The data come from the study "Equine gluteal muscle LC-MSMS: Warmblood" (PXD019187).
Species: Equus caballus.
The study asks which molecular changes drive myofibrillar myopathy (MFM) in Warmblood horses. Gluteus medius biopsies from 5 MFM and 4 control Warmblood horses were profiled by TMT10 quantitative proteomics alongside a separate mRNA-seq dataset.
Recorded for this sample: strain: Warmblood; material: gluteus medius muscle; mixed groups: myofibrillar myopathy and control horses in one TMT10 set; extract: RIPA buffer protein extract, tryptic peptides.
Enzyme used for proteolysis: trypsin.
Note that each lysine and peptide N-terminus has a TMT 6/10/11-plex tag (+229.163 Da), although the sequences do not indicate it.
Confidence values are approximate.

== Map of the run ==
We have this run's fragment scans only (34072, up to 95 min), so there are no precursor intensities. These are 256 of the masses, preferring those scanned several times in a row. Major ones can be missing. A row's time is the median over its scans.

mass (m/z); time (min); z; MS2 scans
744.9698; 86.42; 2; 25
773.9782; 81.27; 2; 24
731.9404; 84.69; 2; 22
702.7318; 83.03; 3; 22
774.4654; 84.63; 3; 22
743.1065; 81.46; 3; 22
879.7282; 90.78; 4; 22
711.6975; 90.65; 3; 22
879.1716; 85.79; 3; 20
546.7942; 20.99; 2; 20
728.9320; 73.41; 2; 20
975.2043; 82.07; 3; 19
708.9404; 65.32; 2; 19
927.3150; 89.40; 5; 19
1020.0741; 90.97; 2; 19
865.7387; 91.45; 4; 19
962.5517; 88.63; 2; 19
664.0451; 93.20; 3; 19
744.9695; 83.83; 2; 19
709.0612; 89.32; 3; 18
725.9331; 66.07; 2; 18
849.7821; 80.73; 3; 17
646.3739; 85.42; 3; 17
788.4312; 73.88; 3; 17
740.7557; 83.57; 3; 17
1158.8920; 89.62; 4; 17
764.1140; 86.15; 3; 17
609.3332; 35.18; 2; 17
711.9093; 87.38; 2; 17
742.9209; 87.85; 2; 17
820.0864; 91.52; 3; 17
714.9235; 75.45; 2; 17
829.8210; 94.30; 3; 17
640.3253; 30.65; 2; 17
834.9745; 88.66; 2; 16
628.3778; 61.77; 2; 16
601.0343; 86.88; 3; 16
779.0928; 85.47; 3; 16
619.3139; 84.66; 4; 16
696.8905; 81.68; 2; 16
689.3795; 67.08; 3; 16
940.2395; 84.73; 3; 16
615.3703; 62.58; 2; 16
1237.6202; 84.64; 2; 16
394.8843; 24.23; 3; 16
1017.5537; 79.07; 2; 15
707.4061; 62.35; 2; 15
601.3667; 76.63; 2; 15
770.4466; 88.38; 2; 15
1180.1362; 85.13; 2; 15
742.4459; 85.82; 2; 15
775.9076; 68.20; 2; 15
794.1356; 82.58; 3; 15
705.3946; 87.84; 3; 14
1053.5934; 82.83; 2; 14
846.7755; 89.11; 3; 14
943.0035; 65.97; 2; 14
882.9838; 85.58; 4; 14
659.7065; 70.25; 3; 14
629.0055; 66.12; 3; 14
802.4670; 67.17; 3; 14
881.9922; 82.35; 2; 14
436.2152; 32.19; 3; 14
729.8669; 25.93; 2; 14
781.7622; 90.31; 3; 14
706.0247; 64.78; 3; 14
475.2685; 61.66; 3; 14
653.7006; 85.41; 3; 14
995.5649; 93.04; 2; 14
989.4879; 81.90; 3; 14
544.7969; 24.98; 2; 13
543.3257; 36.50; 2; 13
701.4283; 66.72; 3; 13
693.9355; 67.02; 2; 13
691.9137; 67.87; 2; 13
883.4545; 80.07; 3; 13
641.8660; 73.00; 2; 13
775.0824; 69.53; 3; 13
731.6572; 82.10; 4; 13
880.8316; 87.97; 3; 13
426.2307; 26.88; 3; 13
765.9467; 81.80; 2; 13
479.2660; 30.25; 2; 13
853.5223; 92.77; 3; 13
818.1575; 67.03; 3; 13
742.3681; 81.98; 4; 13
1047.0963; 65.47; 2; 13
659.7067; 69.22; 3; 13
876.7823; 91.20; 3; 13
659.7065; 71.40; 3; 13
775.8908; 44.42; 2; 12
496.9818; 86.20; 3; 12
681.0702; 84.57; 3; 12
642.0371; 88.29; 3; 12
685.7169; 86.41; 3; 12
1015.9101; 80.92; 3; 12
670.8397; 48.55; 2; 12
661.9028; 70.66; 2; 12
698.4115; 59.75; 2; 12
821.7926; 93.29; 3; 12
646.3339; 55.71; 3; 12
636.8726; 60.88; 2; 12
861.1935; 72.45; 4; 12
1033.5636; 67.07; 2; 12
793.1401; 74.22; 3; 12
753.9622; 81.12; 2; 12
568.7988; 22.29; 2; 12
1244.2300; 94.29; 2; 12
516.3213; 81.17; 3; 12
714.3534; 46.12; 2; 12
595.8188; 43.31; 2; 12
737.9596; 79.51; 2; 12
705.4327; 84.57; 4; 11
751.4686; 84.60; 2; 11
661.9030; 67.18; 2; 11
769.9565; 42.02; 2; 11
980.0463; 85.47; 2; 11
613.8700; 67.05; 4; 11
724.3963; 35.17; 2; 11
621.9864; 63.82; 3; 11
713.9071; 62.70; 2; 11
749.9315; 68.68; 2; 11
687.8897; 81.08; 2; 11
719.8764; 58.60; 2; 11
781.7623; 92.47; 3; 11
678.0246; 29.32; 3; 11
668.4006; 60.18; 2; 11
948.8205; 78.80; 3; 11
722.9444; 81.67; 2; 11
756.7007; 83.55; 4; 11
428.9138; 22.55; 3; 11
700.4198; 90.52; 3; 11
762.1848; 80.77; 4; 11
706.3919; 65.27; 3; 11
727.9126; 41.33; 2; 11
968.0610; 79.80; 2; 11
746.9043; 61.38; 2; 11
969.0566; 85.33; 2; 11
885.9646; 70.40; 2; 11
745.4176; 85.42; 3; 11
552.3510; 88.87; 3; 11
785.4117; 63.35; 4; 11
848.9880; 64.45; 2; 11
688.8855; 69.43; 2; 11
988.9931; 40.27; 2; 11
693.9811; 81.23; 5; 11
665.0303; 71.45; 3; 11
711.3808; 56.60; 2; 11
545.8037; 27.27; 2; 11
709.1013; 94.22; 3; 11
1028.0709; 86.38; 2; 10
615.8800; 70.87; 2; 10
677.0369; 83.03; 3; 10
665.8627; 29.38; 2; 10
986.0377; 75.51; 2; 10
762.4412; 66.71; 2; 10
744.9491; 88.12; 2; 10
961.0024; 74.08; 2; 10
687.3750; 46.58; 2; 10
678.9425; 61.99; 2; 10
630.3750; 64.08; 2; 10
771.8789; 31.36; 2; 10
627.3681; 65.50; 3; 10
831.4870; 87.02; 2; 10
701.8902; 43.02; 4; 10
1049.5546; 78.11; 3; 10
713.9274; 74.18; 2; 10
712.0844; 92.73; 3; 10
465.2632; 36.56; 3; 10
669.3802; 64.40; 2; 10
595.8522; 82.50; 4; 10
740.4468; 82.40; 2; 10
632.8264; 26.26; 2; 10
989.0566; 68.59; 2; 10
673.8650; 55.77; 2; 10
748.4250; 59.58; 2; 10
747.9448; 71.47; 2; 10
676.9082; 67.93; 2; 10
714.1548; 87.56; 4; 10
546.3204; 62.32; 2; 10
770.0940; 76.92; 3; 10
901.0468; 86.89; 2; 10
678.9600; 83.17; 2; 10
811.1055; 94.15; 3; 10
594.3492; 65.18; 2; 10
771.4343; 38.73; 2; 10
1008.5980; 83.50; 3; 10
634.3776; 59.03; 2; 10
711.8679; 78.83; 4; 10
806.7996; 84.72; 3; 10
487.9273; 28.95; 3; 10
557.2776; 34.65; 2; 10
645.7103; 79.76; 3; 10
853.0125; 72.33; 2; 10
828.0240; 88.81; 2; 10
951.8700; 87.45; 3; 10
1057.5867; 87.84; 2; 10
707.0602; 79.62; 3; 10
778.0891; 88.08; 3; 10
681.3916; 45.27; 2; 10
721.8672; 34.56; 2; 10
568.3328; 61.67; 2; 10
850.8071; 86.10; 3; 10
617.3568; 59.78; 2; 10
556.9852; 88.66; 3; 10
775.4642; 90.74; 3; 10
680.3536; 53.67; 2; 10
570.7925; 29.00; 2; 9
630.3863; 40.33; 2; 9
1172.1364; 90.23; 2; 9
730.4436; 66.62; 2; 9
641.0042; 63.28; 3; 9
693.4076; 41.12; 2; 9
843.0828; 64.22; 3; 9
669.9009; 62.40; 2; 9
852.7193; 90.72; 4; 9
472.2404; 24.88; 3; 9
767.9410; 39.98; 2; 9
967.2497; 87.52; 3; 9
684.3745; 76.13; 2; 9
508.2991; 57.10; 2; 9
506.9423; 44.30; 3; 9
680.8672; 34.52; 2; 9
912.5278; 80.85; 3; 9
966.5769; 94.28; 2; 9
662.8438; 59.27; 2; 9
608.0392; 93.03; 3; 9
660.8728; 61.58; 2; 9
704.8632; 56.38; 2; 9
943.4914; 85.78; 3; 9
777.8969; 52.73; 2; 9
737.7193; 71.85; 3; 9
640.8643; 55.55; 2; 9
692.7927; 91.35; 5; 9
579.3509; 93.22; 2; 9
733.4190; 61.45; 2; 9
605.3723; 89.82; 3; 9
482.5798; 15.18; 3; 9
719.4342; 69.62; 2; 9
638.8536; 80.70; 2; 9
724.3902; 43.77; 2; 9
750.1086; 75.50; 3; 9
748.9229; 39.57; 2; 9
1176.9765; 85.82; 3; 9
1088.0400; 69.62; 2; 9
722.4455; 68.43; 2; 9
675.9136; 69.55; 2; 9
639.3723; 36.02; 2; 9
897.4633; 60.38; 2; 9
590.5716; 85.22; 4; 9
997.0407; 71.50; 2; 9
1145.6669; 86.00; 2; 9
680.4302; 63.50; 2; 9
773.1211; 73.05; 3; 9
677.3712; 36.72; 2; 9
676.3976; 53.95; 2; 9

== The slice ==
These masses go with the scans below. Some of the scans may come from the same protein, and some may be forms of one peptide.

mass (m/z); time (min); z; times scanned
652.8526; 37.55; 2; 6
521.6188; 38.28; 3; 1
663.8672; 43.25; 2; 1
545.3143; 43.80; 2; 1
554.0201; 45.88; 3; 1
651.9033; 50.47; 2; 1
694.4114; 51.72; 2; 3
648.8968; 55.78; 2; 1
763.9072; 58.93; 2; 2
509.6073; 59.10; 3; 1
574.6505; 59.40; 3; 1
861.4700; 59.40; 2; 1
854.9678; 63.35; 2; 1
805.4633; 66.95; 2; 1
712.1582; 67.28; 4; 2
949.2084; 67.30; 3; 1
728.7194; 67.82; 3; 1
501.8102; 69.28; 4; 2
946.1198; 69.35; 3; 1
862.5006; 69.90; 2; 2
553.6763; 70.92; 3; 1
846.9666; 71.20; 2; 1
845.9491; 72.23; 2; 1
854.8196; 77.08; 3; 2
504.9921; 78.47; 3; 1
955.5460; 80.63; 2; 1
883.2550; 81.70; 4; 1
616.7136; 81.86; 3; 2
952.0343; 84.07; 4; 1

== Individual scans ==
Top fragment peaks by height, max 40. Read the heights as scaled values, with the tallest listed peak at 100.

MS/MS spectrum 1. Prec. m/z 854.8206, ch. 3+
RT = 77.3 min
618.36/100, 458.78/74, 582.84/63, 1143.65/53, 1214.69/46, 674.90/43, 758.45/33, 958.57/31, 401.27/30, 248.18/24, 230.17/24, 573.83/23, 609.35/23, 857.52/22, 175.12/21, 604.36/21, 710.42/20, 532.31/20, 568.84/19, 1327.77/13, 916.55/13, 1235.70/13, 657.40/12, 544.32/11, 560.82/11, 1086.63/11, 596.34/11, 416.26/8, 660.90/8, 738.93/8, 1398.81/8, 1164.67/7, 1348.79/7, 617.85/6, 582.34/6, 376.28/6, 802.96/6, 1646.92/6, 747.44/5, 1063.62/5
Leading candidate: KVDDFTALAGQTVTLQAAVR
Chance of being right: 99%
Protein: Titin (TTN, A0A9L0SSX3)
Labelled peaks:
ion	m/z
y1	175.12
y4	416.26
y5	544.32
y6	657.40
y7	758.45
y8	857.52
y9	958.57
y10	1086.63
y11	1143.65
y12	1214.69
y13	1327.77
y14	1398.81
y16	1646.92
b3++	401.27
b4	916.55
b4++	458.78
b5	1063.62
b5++	532.31
b6	1164.67
b6++	582.84
b7	1235.70
b7++	618.36
b8	1348.79
b8++	674.90
b9++	710.42
b10++	738.93
b11++	802.96
b6-H2O++	573.83
b7-H2O++	609.35
cleaved tag	230.17

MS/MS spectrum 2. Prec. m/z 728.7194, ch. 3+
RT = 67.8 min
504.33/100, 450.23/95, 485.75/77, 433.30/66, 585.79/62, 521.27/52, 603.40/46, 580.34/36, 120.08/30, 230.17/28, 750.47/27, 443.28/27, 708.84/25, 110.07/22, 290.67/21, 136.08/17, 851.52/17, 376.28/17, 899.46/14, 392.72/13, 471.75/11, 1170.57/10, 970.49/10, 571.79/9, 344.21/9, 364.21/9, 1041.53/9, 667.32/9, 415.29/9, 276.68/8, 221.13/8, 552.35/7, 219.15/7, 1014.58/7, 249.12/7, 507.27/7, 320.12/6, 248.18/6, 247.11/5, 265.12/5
Leading candidate: NVHFGDAAEYTFVAGK
Chance of being right: 99%
Protein: Titin (TTN, A0A9L0SSX3)
Labelled peaks:
ion	m/z
y1	376.28
y2	433.30
y3	504.33
y4	603.40
y5	750.47
y6	851.52
y7	1014.58
b1	344.21
b2	443.28
b3	580.34
b3++	290.67
b4++	364.21
b5++	392.72
b6	899.46
b6++	450.23
b7	970.49
b7++	485.75
b8	1041.53
b8++	521.27
b9	1170.57
b9++	585.79
b10++	667.32
b11-H2O++	708.84
a2	415.29
a3	552.35
int(TF-CO)	221.13
int(YT-H2O)	247.11
int(TF)	249.12
int(YT)	265.12
int(FGD)	320.12
imm(H)	110.07
imm(F)	120.08
imm(Y)	136.08
cleaved tag	230.17

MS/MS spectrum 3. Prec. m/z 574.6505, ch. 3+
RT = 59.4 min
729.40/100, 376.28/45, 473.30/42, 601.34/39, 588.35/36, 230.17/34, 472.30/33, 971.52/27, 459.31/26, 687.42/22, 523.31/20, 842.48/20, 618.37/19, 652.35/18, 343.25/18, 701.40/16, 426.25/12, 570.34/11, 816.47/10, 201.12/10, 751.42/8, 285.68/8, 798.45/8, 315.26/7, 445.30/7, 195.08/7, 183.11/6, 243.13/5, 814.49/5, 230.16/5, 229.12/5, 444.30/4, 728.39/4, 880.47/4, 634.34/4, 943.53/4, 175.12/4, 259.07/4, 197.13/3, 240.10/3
Leading candidate: IEEQIEVEM(+15.99)K
Chance of being right: 99%
Protein: Titin (TTN, A0A9L0SSX3)
Labelled peaks:
ion	m/z
y1	376.28
y2	523.31
y3	652.35
y4	751.42
y5	880.47
b1	343.25
b2	472.30
b3	601.34
b4	729.40
b5	842.48
b6	971.52
y2-CH4SO	459.31
y3-CH4SO	588.35
y3-H2O	634.34
y4-CH4SO	687.42
y5-CH4SO	816.47
a1	315.26
a2	444.30
a4	701.40
a5	814.49
a6	943.53
int(EV-CO)	201.12
int(EV)	229.12
int(IE)	243.13
cleaved tag	230.17

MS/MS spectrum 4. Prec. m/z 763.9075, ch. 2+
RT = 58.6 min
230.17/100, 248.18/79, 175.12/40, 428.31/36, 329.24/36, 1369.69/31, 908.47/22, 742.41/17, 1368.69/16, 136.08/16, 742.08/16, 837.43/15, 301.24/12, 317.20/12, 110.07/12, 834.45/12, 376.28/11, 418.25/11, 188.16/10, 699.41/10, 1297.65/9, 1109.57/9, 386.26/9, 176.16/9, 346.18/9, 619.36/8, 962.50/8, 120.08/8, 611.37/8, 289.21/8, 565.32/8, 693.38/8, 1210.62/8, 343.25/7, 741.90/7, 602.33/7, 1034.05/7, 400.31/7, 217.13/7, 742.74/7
Leading candidate: STFQGSAPFTVR
Chance of being right: 99%
Protein: Titin (TTN, A0A9L0SSX3)
Labelled peaks:
ion	m/z
y1	175.12
y5	619.36
y8	834.45
y9	962.50
y10	1109.57
y11	1210.62
b1	317.20
b2	418.25
b3	565.32
b4	693.38
b6	837.43
b7	908.47
y5-NH3	602.33
a1	289.21
int(PFT)	346.18
imm(F)	120.08
cleaved tag	230.17

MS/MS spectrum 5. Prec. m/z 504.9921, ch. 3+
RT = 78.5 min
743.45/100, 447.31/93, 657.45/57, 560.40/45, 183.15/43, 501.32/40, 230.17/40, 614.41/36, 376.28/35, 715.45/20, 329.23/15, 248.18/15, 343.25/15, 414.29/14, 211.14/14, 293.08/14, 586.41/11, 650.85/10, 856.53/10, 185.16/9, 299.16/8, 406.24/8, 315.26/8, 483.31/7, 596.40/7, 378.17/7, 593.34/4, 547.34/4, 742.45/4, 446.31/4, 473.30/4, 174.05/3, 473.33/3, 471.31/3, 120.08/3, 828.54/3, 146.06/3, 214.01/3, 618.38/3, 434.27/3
Leading candidate: IASLEIPLAK
Chance of being right: 99%
Protein: Titin (TTN, A0A9L0SSX3)
Labelled peaks:
ion	m/z
y1	376.28
y2	447.31
y3	560.40
y4	657.45
y4++	329.23
b1	343.25
b2	414.29
b3	501.32
b4	614.41
b5	743.45
b6	856.53
b3-H2O	483.31
b4-H2O	596.40
a1	315.26
a3	473.33
a4	586.41
a5	715.45
a6	828.54
int(IP-CO)	183.15
int(IP)	211.14
cleaved tag	230.17

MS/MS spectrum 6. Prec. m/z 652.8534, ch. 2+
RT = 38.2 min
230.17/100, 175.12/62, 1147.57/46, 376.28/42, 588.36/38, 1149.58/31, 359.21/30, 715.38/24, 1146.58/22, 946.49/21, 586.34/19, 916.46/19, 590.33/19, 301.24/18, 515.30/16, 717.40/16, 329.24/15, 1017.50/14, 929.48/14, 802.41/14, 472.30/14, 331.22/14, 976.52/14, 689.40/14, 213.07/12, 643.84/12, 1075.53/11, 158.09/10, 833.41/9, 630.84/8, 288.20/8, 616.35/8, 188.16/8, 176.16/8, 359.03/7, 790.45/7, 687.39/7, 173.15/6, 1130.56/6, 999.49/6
Leading candidate: ELNESNTIR
Chance of being right: 99%
Protein: Titin (TTN, A0A9L0SSX3)
Labelled peaks:
ion	m/z
y1	175.12
y2	288.20
y5	590.33
y7	833.41
y8	946.49
b1	359.21
b2	472.30
b3	586.34
b4	715.38
b5	802.41
b6	916.46
b7	1017.50
y1-NH3	158.09
b7-H2O	999.49
a1	331.22
a4	687.39
p-H2O++	643.84
cleaved tag	230.17
Probable second peptide in the scan: VGETTPDK, 2+, precursor 652.87. Ions: y1 376.28, b3 515.30, y3 588.36, b4 616.35, y4 689.40, b5 717.40, y5 790.45, b7 929.48, y7 976.52

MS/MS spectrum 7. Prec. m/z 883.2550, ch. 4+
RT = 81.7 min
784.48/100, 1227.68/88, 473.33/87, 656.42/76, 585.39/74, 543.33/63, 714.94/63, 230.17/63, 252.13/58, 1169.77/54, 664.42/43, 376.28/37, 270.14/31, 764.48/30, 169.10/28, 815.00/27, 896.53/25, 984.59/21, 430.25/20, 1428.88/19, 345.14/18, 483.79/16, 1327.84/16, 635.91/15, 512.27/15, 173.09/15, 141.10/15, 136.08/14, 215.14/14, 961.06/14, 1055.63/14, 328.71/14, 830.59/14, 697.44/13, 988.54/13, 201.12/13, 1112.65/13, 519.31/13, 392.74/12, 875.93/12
Leading candidate: AELIQVTAGDPATLEYTVTGTPELKPK
Chance of being right: 99%
Protein: Titin (TTN, A0A9L0SSX3)
Labelled peaks:
ion	m/z
y1	376.28
y2	473.33
y3	830.59
y6	1169.77
y6++	585.39
y7++	635.91
y8	1327.84
y8++	664.42
y9	1428.88
y9++	714.94
y10++	764.48
y11++	815.00
y12++	896.53
y13++	961.06
b2	430.25
b3	543.33
b4	656.42
b5	784.48
b7	984.59
b8	1055.63
b9	1112.65
b10	1227.68
int(PA-CO)	141.10
int(PA)	169.10
int(TA)	173.09
int(VT)	201.12
int(TL)	215.14
int(PAT-H2O)	252.13
int(PAT)	270.14
int(TAGD)	345.14
int(PATLE)	512.27
int(PELK)	697.44
imm(Y)	136.08
cleaved tag	230.17

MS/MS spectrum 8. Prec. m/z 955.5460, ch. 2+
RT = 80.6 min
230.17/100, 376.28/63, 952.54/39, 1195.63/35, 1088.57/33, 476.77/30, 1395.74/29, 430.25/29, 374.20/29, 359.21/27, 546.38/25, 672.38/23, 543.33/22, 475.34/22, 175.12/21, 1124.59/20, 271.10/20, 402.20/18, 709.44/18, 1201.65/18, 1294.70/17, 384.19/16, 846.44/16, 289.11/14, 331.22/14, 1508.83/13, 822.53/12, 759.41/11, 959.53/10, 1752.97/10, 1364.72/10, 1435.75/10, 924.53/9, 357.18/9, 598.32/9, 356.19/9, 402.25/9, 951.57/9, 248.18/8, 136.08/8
Leading candidate: EALESSLELYAVK
Chance of being right: 99%
Protein: Titin (TTN, A0A9L0SSX3)
Labelled peaks:
ion	m/z
y1	376.28
y2	475.34
y3	546.38
y4	709.44
y5	822.53
y6	951.57
b1	359.21
b2	430.25
b3	543.33
b4	672.38
b5	759.41
b6	846.44
b7	959.53
b8	1088.57
b9	1201.65
b10	1364.72
b11	1435.75
a1	331.22
a2	402.25
imm(Y)	136.08
cleaved tag	230.17

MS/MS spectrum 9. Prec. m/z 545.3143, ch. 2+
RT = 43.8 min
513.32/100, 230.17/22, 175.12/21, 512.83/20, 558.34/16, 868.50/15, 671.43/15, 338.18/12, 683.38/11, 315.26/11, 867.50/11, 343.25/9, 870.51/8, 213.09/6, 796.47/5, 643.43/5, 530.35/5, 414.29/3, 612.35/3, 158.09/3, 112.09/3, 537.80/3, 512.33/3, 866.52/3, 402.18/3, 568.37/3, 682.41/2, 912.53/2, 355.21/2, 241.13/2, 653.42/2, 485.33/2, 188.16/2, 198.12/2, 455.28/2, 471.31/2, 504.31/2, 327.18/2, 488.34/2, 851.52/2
Leading candidate: IAGSLPM(+15.99)R
Chance of being right: 99%
Protein: Titin (TTN, A0A9L0SSX3)
Labelled peaks:
ion	m/z
y1	175.12
b1	343.25
b2	414.29
b3	471.31
b4	558.34
b5	671.43
y1-NH3	158.09
y3-CH4SO	355.21
y3-NH3	402.18
y6-CH4SO	612.35
y7-CH4SO	683.38
b5-H2O	653.42
b7-CH4SO	851.52
a1	315.26
a4	530.35
a5	643.43
p-CH4SO++	513.32
imm(R-NH3)	112.09
cleaved tag	230.17

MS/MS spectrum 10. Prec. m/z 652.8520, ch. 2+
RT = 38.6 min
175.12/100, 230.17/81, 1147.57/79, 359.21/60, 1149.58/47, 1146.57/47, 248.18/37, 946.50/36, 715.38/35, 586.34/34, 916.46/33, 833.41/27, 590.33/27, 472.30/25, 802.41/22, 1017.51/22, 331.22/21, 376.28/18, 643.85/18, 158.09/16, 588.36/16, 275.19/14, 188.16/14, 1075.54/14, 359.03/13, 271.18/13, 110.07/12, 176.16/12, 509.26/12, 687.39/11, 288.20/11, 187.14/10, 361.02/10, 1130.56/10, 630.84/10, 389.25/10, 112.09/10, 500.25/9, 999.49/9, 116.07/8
Same precursor as scan 6 and at about the same time. Recurring here: scan 6's b5, b6, b7, y1, y2, y5, y7 and y8.
Leading candidate: ELNESNTIR
Chance of being right: 99%
Protein: Titin (TTN, A0A9L0SSX3)
Labelled peaks:
ion	m/z
y1	175.12
y2	288.20
y3	389.25
y5	590.33
y7	833.41
y8	946.50
b1	359.21
b2	472.30
b3	586.34
b4	715.38
b5	802.41
b6	916.46
b7	1017.51
y1-NH3	158.09
y2-NH3	271.18
b7-H2O	999.49
a1	331.22
a4	687.39
p-H2O++	643.85
imm(R-NH3)	112.09
cleaved tag	230.17

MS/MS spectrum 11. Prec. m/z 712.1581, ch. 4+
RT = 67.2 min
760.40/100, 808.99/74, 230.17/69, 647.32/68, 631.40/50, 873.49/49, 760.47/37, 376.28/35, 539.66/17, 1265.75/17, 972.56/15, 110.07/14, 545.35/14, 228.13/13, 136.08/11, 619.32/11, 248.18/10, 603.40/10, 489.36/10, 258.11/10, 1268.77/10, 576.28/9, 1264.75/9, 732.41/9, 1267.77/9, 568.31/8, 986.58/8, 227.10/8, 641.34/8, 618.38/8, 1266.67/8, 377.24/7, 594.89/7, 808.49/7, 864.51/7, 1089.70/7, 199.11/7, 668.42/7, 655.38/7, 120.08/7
Leading candidate: DSSGALIVQEPPSFVTKPASK
Chance of being right: 99%
Protein: Titin (TTN, A0A9L0SSX3)
Labelled peaks:
ion	m/z
y1	376.28
y4	631.40
y6	1089.70
y6++	545.35
y7++	594.89
y8++	668.42
y10++	760.47
y11++	808.99
y11+++	539.66
b4	576.28
b5	647.32
b6	760.40
b7	873.49
b8	972.56
y12-H2O++	864.51
a5	619.32
a6	732.41
int(EP-CO)	199.11
int(EP)	227.10
int(VQ)	228.13
int(QE)	258.11
imm(F)	120.08
cleaved tag	230.17

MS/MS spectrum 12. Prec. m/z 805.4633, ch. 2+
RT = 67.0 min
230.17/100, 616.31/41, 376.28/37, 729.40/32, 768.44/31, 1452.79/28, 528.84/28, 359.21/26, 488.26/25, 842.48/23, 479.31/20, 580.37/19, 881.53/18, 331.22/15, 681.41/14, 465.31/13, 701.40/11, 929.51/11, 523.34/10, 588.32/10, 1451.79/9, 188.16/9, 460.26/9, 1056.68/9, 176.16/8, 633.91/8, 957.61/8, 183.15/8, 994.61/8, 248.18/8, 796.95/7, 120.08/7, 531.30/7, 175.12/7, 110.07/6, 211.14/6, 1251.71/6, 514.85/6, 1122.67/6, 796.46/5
Leading candidate: EEQLLSTGFK
Chance of being right: 99%
Protein: Titin (TTN, A0A9L0SSX3)
Labelled peaks:
ion	m/z
y1	376.28
y2	523.34
y3	580.37
y4	681.41
y5	768.44
y6	881.53
y7	994.61
y8	1122.67
y9	1251.71
b1	359.21
b2	488.26
b3	616.31
b4	729.40
b5	842.48
b6	929.51
a1	331.22
a2	460.26
a3	588.32
a4	701.40
p-H2O++	796.46
p-NH3++	796.95
imm(F)	120.08
cleaved tag	230.17

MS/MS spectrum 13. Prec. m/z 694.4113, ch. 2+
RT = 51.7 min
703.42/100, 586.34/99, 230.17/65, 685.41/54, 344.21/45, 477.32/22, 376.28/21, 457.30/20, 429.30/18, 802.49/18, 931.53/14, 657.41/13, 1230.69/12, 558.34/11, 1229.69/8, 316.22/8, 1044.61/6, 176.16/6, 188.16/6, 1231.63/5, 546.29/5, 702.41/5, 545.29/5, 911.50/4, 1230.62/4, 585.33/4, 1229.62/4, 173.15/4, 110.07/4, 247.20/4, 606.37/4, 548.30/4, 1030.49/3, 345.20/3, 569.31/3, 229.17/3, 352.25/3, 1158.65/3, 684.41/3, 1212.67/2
Leading candidate: NIEVPETK
Chance of being right: 99%
Protein: Titin (TTN, A0A9L0SSX3)
Labelled peaks:
ion	m/z
y1	376.28
y2	477.32
y3	606.37
y4	703.42
y5	802.49
y6	931.53
y7	1044.61
b1	344.21
b2	457.30
b3	586.34
b4	685.41
b6	911.50
b3-NH3	569.31
a1	316.22
a2	429.30
a3	558.34
a4	657.41
cleaved tag	230.17

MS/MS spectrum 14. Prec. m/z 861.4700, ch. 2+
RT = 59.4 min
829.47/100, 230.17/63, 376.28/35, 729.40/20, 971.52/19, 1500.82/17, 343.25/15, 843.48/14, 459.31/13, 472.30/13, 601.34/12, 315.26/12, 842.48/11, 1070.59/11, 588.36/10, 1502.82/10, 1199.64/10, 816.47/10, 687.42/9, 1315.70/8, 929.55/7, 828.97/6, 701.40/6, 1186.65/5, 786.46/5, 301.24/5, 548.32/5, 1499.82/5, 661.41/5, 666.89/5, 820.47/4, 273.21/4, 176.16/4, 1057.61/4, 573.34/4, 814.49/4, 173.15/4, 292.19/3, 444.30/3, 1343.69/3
Same neutral mass as scan 3, in a different charge state and at about the same time. The peaks in common include that scan's b1, b2, b3, b4, b5, b6 and y1.
Leading candidate: IEEQIEVEM(+15.99)K
Chance of being right: 99%
Protein: Titin (TTN, A0A9L0SSX3)
Labelled peaks:
ion	m/z
y1	376.28
b1	343.25
b2	472.30
b3	601.34
b4	729.40
b5	842.48
b6	971.52
b7	1070.59
b8	1199.64
y2-CH4SO	459.31
y3-CH4SO	588.36
y4-CH4SO	687.42
y5-CH4SO	816.47
y6-CH4SO	929.55
y7-CH4SO	1057.61
y8-CH4SO	1186.65
y9-CH4SO	1315.70
a1	315.26
a2	444.30
a3	573.34
a4	701.40
a5	814.49
p-CH4SO++	829.47
cleaved tag	230.17

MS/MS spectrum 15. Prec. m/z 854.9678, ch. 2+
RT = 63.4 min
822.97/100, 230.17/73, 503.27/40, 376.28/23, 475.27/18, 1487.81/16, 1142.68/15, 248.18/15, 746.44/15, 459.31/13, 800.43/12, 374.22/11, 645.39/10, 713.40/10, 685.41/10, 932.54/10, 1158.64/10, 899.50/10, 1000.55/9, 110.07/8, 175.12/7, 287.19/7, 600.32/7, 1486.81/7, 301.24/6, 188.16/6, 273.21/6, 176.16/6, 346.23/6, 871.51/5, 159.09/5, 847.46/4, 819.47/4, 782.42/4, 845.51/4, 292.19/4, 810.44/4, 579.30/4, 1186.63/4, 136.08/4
Leading candidate: GSEPISVTWM(+15.99)K
Chance of being right: 99%
Protein: Titin (TTN, A0A9L0SSX3)
Labelled peaks:
ion	m/z
y1	376.28
y4	810.44
b1	287.19
b2	374.22
b3	503.27
b4	600.32
b5	713.40
b6	800.43
b7	899.50
b8	1000.55
b9	1186.63
y2-CH4SO	459.31
y3-CH4SO	645.39
y4-CH4SO	746.44
y5-CH4SO	845.51
y6-CH4SO	932.54
y8-CH4SO	1142.68
b6-H2O	782.42
a2	346.23
a3	475.27
a5	685.41
a7	871.51
a9	1158.64
p-CH4SO++	822.97
imm(W)	159.09
cleaved tag	230.17

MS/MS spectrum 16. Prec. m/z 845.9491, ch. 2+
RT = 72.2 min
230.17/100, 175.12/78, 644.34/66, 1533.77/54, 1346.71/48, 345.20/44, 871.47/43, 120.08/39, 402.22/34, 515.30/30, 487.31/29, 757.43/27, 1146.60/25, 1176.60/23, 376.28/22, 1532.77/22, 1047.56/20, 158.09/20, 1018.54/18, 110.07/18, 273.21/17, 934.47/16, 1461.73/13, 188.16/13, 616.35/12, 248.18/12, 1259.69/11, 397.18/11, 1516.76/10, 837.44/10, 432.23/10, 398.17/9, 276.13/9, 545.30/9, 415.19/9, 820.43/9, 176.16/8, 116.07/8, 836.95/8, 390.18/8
Leading candidate: DGIEINFQIQER
Chance of being right: 99%
Protein: Titin (TTN, A0A9L0SSX3)
Labelled peaks:
ion	m/z
y1	175.12
y4	545.30
y6	820.43
y7	934.47
y8	1047.56
y9	1176.60
y11	1346.71
b1	345.20
b2	402.22
b3	515.30
b4	644.34
b5	757.43
b6	871.47
b7	1018.54
b8	1146.60
b9	1259.69
y1-NH3	158.09
y3-NH3	415.19
a3	487.31
a4	616.35
p-H2O++	836.95
p-NH3++	837.44
int(FQ)	276.13
int(NFQ)	390.18
imm(F)	120.08
cleaved tag	230.17

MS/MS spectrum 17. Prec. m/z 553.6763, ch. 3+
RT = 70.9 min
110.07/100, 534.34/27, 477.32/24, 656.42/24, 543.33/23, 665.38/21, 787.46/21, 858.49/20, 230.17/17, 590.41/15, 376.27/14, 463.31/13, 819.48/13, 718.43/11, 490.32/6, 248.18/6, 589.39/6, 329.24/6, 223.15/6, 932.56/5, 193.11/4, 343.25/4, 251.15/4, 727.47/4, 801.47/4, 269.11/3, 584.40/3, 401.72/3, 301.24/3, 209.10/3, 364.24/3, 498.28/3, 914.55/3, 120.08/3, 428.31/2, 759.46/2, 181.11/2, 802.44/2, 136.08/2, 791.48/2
Leading candidate: LFVETLHITK
Chance of being right: 99%
Protein: Titin (TTN, A0A9L0SSX3)
Labelled peaks:
ion	m/z
y1	376.27
y2	477.32
y3	590.41
y4	727.47
y4++	364.24
b1	343.25
b2	490.32
b3	589.39
b4	718.43
b5	819.48
b6	932.56
b5-H2O	801.47
b6-H2O	914.55
a5	791.48
int(LH-CO)	223.15
int(LH)	251.15
imm(H)	110.07
imm(F)	120.08
cleaved tag	230.17

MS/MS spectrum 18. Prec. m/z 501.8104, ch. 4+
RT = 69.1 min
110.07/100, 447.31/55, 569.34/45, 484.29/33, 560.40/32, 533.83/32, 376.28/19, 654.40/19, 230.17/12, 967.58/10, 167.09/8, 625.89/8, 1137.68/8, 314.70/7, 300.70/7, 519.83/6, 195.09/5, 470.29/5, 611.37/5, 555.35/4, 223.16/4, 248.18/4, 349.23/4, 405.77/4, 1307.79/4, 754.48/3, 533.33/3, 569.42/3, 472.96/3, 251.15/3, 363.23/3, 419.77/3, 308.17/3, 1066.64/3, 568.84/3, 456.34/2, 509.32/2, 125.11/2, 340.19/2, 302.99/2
Leading candidate: RIEPLEVALGHLAK
Chance of being right: 99%
Protein: Titin (TTN, A0A9L0SSX3)
Labelled peaks:
ion	m/z
y1	376.28
y2	447.31
y3	560.40
y4++	349.23
y5	754.48
b3++	314.70
b4++	363.23
b5++	419.77
b6	967.58
b6++	484.29
b7	1066.64
b7++	533.83
b8	1137.68
b8++	569.34
b9++	625.89
b10	1307.79
b10++	654.40
b3-NH3	611.37
int(GH-CO)	167.09
int(GH)	195.09
int(HL-CO)	223.16
int(HL)	251.15
int(LGH)	308.17
int(IEP)	340.19
imm(H)	110.07
cleaved tag	230.17

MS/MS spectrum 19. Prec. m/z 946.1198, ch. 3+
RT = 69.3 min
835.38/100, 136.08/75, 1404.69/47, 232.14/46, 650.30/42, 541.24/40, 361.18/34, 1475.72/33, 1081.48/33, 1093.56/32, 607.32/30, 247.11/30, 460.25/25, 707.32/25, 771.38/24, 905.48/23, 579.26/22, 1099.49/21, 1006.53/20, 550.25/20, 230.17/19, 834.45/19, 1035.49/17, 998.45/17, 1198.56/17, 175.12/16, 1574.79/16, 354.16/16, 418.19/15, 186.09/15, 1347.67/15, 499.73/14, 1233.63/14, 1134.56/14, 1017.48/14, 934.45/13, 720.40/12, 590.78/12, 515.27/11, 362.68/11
Leading candidate: M(+15.99)SDAGQYTVVAGGNM(+15.99)STANLFVEGR
Chance of being right: 99%
Protein: Titin (TTN, A0A9L0SSX3)
Labelled peaks:
ion	m/z
y1	175.12
y2	232.14
y3	361.18
y4	460.25
y5	607.32
y6	720.40
y7	834.45
y8	905.48
y9	1006.53
y10	1093.56
b3	579.26
b4	650.30
b5	707.32
b6	835.38
b7	998.45
b8	1099.49
b9	1198.56
y13-CH4SO	1347.67
y14-CH4SO	1404.69
y15-CH4SO	1475.72
y16-CH4SO	1574.79
b3-CH4SO	515.27
b6-CH4SO	771.38
b7-CH4SO	934.45
b8-CH4SO	1035.49
b8-H2O	1081.48
b9-CH4SO	1134.56
b10-CH4SO	1233.63
int(GQ)	186.09
imm(Y)	136.08
cleaved tag	230.17

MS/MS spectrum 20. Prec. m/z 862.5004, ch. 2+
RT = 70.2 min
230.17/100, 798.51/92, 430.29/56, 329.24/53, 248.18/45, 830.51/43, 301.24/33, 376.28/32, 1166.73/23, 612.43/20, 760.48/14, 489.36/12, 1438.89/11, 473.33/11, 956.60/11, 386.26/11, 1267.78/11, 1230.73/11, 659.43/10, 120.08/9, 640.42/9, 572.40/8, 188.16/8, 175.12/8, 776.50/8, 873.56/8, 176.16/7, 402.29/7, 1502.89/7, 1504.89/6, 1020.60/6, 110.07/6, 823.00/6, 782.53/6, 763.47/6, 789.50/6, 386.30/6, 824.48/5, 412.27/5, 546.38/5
Leading candidate: VTPIM(+15.99)ITSM(+15.99)LK
Chance of being right: 99%
Protein: Titin (TTN, A0A9L0SSX3)
Labelled peaks:
ion	m/z
y1	376.28
y2	489.36
y5	824.48
b1	329.24
b2	430.29
b4	640.42
y3-CH4SO	572.40
y4-CH4SO	659.43
y5-CH4SO	760.48
y6-CH4SO	873.56
y7-CH4SO	1020.60
y9-CH4SO	1230.73
b2-H2O	412.27
a1	301.24
a2	402.29
a4	612.43
p-CH4SO++	830.51
cleaved tag	230.17

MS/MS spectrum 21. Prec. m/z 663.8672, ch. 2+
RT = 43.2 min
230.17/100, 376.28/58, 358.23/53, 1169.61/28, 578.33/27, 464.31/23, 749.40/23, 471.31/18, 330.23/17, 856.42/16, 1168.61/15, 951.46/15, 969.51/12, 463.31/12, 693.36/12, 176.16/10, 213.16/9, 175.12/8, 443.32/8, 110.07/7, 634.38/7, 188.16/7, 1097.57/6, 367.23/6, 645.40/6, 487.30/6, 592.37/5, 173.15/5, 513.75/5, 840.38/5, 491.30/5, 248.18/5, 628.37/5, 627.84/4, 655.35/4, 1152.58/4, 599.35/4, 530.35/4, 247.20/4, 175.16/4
Leading candidate: QIYDSDK
Chance of being right: 99%
Protein: Titin (TTN, A0A9L0SSX3)
Labelled peaks:
ion	m/z
y1	376.28
y2	491.30
y3	578.33
y4	693.36
y5	856.42
y6	969.51
b1	358.23
b2	471.31
b3	634.38
b4	749.40
b6	951.46
a1	330.23
a2	443.32
p-NH3++	655.35
cleaved tag	230.17

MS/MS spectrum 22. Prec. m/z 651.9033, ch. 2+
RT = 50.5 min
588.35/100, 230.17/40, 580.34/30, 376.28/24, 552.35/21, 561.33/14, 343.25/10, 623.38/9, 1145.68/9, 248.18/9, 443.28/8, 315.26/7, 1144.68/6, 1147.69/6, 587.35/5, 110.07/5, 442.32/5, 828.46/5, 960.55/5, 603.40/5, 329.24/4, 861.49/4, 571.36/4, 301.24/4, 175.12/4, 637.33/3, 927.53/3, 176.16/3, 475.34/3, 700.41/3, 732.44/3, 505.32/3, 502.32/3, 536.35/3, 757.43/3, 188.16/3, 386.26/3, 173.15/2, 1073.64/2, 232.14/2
Leading candidate: EVQVIEK
Chance of being right: 55%
Not ruled out: VLEEARK [20%]
The evidence is split between these peptides.
Protein: Titin (TTN, A0A9L0SSX3), if the peptide is right
Labelled peaks (top candidate):
ion	m/z
y1	376.28
y2	505.32
b6	927.53
cleaved tag	230.17

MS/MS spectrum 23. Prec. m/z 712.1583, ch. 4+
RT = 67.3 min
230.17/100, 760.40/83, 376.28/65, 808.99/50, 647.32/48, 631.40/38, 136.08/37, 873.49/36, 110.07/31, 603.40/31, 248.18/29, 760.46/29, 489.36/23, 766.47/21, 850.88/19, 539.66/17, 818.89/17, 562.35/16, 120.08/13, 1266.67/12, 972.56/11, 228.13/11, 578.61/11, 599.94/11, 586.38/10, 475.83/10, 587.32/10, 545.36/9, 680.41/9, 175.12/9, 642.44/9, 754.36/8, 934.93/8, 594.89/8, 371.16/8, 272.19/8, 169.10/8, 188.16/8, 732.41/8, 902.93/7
The same precursor as scan 11 and at about the same time. The peaks in common include scan 11's b8, y1, y4, y6++, y7++, y10++, y11++ and y11+++.
Leading candidate: DSSGALIVQEPPSFVTKPASK
Chance of being right: 99%
Protein: Titin (TTN, A0A9L0SSX3)
Labelled peaks:
ion	m/z
y1	376.28
y4	631.40
y6++	545.36
y7++	594.89
y10++	760.46
y11++	808.99
y11+++	539.66
b5	647.32
b6	760.40
b7	873.49
b8	972.56
y7-NH3++	586.38
a6	732.41
int(PA)	169.10
int(VQ)	228.13
imm(F)	120.08
cleaved tag	230.17

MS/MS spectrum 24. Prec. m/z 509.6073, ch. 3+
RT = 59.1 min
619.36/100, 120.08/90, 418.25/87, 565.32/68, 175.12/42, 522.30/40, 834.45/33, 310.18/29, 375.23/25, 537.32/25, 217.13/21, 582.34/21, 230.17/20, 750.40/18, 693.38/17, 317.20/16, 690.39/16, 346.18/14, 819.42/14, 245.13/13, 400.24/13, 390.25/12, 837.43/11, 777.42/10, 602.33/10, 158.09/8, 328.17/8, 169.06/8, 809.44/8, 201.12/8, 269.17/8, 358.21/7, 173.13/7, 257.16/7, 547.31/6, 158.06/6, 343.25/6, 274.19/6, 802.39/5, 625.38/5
Same neutral mass as scan 4, in a different charge state and at about the same time. The peaks in common include scan 4's b1, b2, b3, b4, b6, y1, y5 and y8.
Leading candidate: STFQGSAPFTVR
Chance of being right: 99%
Protein: Titin (TTN, A0A9L0SSX3)
Labelled peaks:
ion	m/z
y1	175.12
y2	274.19
y3	375.23
y4	522.30
y5	619.36
y5++	310.18
y6	690.39
y7	777.42
y8	834.45
b1	317.20
b2	418.25
b3	565.32
b4	693.38
b5	750.40
b6	837.43
y1-NH3	158.09
y2-NH3	257.16
y3-NH3	358.21
y5-NH3	602.33
b2-H2O	400.24
b3-H2O	547.31
b6-H2O	819.42
a2	390.25
a3	537.32
a6	809.44
int(TV-CO)	173.13
int(TV)	201.12
int(PF-CO)	217.13
int(PF)	245.13
int(PFT-H2O)	328.17
int(PFT)	346.18
imm(F)	120.08
cleaved tag	230.17

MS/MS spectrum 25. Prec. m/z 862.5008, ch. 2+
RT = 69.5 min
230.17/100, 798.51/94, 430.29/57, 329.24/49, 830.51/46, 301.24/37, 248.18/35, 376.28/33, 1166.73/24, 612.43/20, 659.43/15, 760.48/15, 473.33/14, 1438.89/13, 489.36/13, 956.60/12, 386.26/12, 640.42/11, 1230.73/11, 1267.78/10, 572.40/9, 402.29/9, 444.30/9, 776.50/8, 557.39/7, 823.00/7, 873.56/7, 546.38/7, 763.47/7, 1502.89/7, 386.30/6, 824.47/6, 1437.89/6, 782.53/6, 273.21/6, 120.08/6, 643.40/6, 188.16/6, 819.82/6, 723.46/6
The same precursor as scan 20. The peaks in common include scan 20's b1, b2, b4, y1, y2 and y5.
Leading candidate: VTPIM(+15.99)ITSM(+15.99)LK
Chance of being right: 99%
Protein: Titin (TTN, A0A9L0SSX3)
Labelled peaks:
ion	m/z
y1	376.28
y2	489.36
y5	824.47
b1	329.24
b2	430.29
b4	640.42
y3-CH4SO	572.40
y4-CH4SO	659.43
y5-CH4SO	760.48
y6-CH4SO	873.56
y9-CH4SO	1230.73
b5-CH4SO	723.46
a1	301.24
a2	402.29
a4	612.43
p-CH4SO++	830.51
cleaved tag	230.17

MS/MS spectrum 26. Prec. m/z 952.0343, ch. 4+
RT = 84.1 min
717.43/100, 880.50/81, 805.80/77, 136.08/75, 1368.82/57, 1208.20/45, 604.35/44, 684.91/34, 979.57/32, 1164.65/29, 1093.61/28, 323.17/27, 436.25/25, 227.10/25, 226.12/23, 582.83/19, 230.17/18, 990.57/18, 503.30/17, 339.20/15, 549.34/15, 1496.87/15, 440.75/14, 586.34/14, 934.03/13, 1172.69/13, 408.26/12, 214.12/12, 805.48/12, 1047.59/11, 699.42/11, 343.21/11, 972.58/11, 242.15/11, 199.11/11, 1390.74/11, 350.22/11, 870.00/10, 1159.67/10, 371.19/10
Leading candidate: SSVTLYVNAPEPPQILQELQPVTVQSGKPAR
Chance of being right: 99%
Protein: Titin (TTN, A0A9L0SSX3)
Labelled peaks:
ion	m/z
y3	343.21
y7	972.58
y9	1172.69
y11	1368.82
y11++	684.91
y12	1496.87
y13++	805.48
y14++	870.00
y15++	934.03
y16++	990.57
y19++	1159.67
y20++	1208.20
y20+++	805.80
b3	503.30
b4	604.35
b5	717.43
b6	880.50
b7	979.57
b8	1093.61
b9	1164.65
b11	1390.74
b4-H2O	586.34
b5-H2O	699.42
int(PE-CO)	199.11
int(VN)	214.12
int(PQ)	226.12
int(PE)	227.10
int(QI)	242.15
int(PPQ)	323.17
int(PQI)	339.20
int(LQE)	371.19
int(PPQI)	436.25
int(PPQIL)	549.34
imm(Y)	136.08
cleaved tag	230.17

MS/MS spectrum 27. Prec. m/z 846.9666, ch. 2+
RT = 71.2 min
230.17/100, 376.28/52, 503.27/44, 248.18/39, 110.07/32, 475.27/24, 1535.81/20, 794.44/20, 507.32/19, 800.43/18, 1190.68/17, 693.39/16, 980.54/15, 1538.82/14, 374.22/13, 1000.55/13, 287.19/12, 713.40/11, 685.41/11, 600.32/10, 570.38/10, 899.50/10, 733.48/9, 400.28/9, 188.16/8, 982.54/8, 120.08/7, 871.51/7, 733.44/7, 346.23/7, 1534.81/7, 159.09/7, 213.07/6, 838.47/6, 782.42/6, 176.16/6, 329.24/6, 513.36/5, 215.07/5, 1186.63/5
Relative to scan 15, the neutral mass is about 16.00 Da lighter. Recurring here: scan 15's b3, b4, b5, b6, b7, b8, b9 and y1. Shifted by that mass: scan 15's y4 to 794.44.
Leading candidate: GSEPISVTWMK
Chance of being right: 99%
Protein: Titin (TTN, A0A9L0SSX3)
Labelled peaks:
ion	m/z
y1	376.28
y2	507.32
y3	693.39
y4	794.44
y6	980.54
y8	1190.68
b1	287.19
b2	374.22
b3	503.27
b4	600.32
b5	713.40
b6	800.43
b7	899.50
b8	1000.55
b9	1186.63
b6-H2O	782.42
b8-H2O	982.54
a2	346.23
a3	475.27
a5	685.41
a7	871.51
imm(W)	159.09
cleaved tag	230.17

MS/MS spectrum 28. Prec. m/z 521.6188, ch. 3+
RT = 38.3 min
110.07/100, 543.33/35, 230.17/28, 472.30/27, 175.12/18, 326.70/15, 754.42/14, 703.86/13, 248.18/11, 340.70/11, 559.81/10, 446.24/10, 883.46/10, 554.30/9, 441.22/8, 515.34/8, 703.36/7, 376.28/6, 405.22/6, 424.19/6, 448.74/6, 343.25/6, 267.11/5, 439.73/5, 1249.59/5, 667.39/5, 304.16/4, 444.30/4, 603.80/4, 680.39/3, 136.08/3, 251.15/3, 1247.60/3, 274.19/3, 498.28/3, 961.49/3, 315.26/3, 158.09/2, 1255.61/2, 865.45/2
Leading candidate: LEAHESLLHER
Chance of being right: 99%
Protein: Titin (TTN, A0A9L0SSX3)
Labelled peaks:
ion	m/z
y1	175.12
y2	304.16
y3	441.22
y4	554.30
y5	667.39
y6	754.42
y7	883.46
b1	343.25
b2	472.30
b3	543.33
b4	680.39
b4++	340.70
b5++	405.22
b6++	448.74
y1-NH3	158.09
y3-NH3	424.19
y7-H2O	865.45
b6-H2O++	439.73
a1	315.26
a2	444.30
a3	515.34
int(LH)	251.15
int(HE)	267.11
imm(H)	110.07
cleaved tag	230.17

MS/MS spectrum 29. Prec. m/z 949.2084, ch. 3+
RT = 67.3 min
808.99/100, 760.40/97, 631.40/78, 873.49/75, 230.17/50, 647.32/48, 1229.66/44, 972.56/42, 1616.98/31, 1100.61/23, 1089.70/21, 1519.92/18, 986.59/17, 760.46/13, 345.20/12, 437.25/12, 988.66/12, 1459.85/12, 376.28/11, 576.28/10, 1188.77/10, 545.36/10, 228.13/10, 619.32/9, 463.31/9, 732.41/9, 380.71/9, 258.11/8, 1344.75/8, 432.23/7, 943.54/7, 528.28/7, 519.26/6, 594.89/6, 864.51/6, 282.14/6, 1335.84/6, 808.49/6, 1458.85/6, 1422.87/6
The same neutral mass as scan 11, in a different charge state and at about the same time. The peaks in common include that scan's b8, y1, y4, y6, y6++, y7++, y10++ and y11++.
Leading candidate: DSSGALIVQEPPSFVTKPASK
Chance of being right: 99%
Protein: Titin (TTN, A0A9L0SSX3)
Labelled peaks:
ion	m/z
y1	376.28
y2	463.31
y4	631.40
y5	988.66
y6	1089.70
y6++	545.36
y7	1188.77
y7++	594.89
y8	1335.84
y9	1422.87
y10	1519.92
y10++	760.46
y11	1616.98
y11++	808.99
b1	345.20
b2	432.23
b3	519.26
b4	576.28
b5	647.32
b6	760.40
b7	873.49
b8	972.56
b9	1100.61
b10	1229.66
y12-H2O++	864.51
a5	619.32
a6	732.41
p-NH3+++	943.54
int(VQ)	228.13
int(QE)	258.11
int(PPS)	282.14
int(PPSFV)	528.28
cleaved tag	230.17

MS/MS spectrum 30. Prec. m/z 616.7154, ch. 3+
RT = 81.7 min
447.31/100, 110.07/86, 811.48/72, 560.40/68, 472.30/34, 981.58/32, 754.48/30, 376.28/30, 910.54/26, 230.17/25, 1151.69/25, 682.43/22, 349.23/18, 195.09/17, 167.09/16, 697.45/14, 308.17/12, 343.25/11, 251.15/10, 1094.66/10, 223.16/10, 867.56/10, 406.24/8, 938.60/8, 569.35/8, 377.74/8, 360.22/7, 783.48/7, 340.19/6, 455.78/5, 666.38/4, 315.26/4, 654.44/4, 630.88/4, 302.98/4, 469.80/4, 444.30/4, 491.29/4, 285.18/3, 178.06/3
Relative to scan 18, this peptide measures about 156.09 Da lighter. Shared peaks include that scan's y1, y2, y3, y4++ and y5. Moved by the same mass: that scan's b6 to 811.48 (b5 here), b7 to 910.54 (b6 here), b8 to 981.58 (b7 here), b10 to 1151.69 (b9 here).
Leading candidate: IEPLEVALGHLAK
Chance of being right: 99%
Protein: Titin (TTN, A0A9L0SSX3)
Labelled peaks:
ion	m/z
y1	376.28
y2	447.31
y3	560.40
y4	697.45
y4++	349.23
y5	754.48
y5++	377.74
y6	867.56
y7	938.60
y7++	469.80
b1	343.25
b2	472.30
b3	569.35
b4	682.43
b5	811.48
b6	910.54
b7	981.58
b8	1094.66
b9	1151.69
a1	315.26
a2	444.30
a4	654.44
a5	783.48
int(GH-CO)	167.09
int(GH)	195.09
int(HL-CO)	223.16
int(HL)	251.15
int(LGH)	308.17
int(EPL)	340.19
imm(H)	110.07
cleaved tag	230.17

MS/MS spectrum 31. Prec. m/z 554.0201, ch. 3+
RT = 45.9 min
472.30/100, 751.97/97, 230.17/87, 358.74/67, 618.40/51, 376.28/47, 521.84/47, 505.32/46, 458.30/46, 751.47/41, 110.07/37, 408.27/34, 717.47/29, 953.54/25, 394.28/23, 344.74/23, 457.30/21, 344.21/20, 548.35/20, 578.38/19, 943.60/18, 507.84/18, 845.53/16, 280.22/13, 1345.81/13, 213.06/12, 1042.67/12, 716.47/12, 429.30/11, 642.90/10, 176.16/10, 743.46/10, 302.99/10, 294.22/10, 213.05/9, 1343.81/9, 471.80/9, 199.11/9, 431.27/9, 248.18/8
Leading candidate: KEVQVIEK
Chance of being right: 99%
Protein: Titin (TTN, A0A9L0SSX3)
Labelled peaks:
ion	m/z
y1	376.28
y2	505.32
y3	618.40
y4	717.47
y5	845.53
b1++	294.22
b2	716.47
b2++	358.74
b3++	408.27
b4	943.60
b4++	472.30
b5	1042.67
b5++	521.84
b6++	578.38
b7++	642.90
p-NH3+++	548.35
cleaved tag	230.17

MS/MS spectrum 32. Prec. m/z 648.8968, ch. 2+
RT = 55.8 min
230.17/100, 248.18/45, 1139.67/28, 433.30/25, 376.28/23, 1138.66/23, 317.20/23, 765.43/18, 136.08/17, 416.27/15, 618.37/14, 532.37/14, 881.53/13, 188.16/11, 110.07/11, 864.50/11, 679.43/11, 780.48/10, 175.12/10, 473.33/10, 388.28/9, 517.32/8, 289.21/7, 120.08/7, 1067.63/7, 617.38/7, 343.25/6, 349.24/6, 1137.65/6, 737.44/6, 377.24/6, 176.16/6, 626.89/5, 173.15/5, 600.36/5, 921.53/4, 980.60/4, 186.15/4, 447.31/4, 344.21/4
Leading candidate: SVTTFVGK
Chance of being right: 99%
Protein: Titin (TTN, A0A9L0SSX3)
Labelled peaks:
ion	m/z
y1	376.28
y2	433.30
y3	532.37
y4	679.43
y5	780.48
y6	881.53
y7	980.60
b1	317.20
b2	416.27
b3	517.32
b4	618.37
b5	765.43
b6	864.50
b7	921.53
b4-H2O	600.36
a1	289.21
a2	388.28
a5	737.44
imm(F)	120.08
cleaved tag	230.17

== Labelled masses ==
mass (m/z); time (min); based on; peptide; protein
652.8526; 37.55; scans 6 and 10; ELNESNTIR; TTN
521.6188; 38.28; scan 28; LEAHESLLHER; TTN
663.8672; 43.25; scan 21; QIYDSDK; TTN
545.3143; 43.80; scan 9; IAGSLPM(+15.99)R; TTN
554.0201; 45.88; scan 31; KEVQVIEK; TTN
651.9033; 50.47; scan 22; EVQVIEK (uncertain); TTN, if the peptide is right
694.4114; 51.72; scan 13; NIEVPETK; TTN
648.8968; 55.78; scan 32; SVTTFVGK; TTN
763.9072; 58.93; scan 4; STFQGSAPFTVR; TTN
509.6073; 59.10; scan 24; STFQGSAPFTVR; TTN
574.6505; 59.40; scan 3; IEEQIEVEM(+15.99)K; TTN
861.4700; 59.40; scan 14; IEEQIEVEM(+15.99)K; TTN
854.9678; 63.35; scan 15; GSEPISVTWM(+15.99)K; TTN
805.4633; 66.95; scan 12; EEQLLSTGFK; TTN
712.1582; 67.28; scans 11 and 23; DSSGALIVQEPPSFVTKPASK; TTN
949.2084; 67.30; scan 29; DSSGALIVQEPPSFVTKPASK; TTN
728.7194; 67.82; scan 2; NVHFGDAAEYTFVAGK; TTN
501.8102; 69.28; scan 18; RIEPLEVALGHLAK; TTN
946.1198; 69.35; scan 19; M(+15.99)SDAGQYTVVAGGNM(+15.99)STANLFVEGR; TTN
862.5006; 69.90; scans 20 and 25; VTPIM(+15.99)ITSM(+15.99)LK; TTN
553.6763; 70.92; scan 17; LFVETLHITK; TTN
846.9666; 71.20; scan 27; GSEPISVTWMK; TTN
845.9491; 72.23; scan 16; DGIEINFQIQER; TTN
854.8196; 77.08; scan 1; KVDDFTALAGQTVTLQAAVR; TTN
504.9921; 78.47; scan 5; IASLEIPLAK; TTN
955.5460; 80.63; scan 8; EALESSLELYAVK; TTN
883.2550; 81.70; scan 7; AELIQVTAGDPATLEYTVTGTPELKPK; TTN
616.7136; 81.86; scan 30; IEPLEVALGHLAK; TTN
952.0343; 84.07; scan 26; SSVTLYVNAPEPPQILQELQPVTVQSGKPAR; TTN

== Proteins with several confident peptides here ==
- Scans 1, 2, 3, 4, 5, 6, 7, 8, 9, 10, 11, 12, 13, 14, 15, 16, 17, 18, 19, 20, 21, 23, 24, 25, 26, 27, 28, 29, 30, 31 and 32: 24 peptides of Titin (TTN, A0A9L0SSX3). These scans cover residues 2736-2745, 2749-2756, 2825-2835, 2888-2903, 2980-3004, 3013-3020, 3041-3052, 3086-3116, 3134-3143, 3292-3312, 3320-3333, 3354-3360, 3418-3425, 3557-3566, 3636-3644, 3788-3818, 3882-3908, 3995-4002, 4054-4074, 4086-4097 and 4116-4128 of its 33401 residues. Scan 22 may belong here too.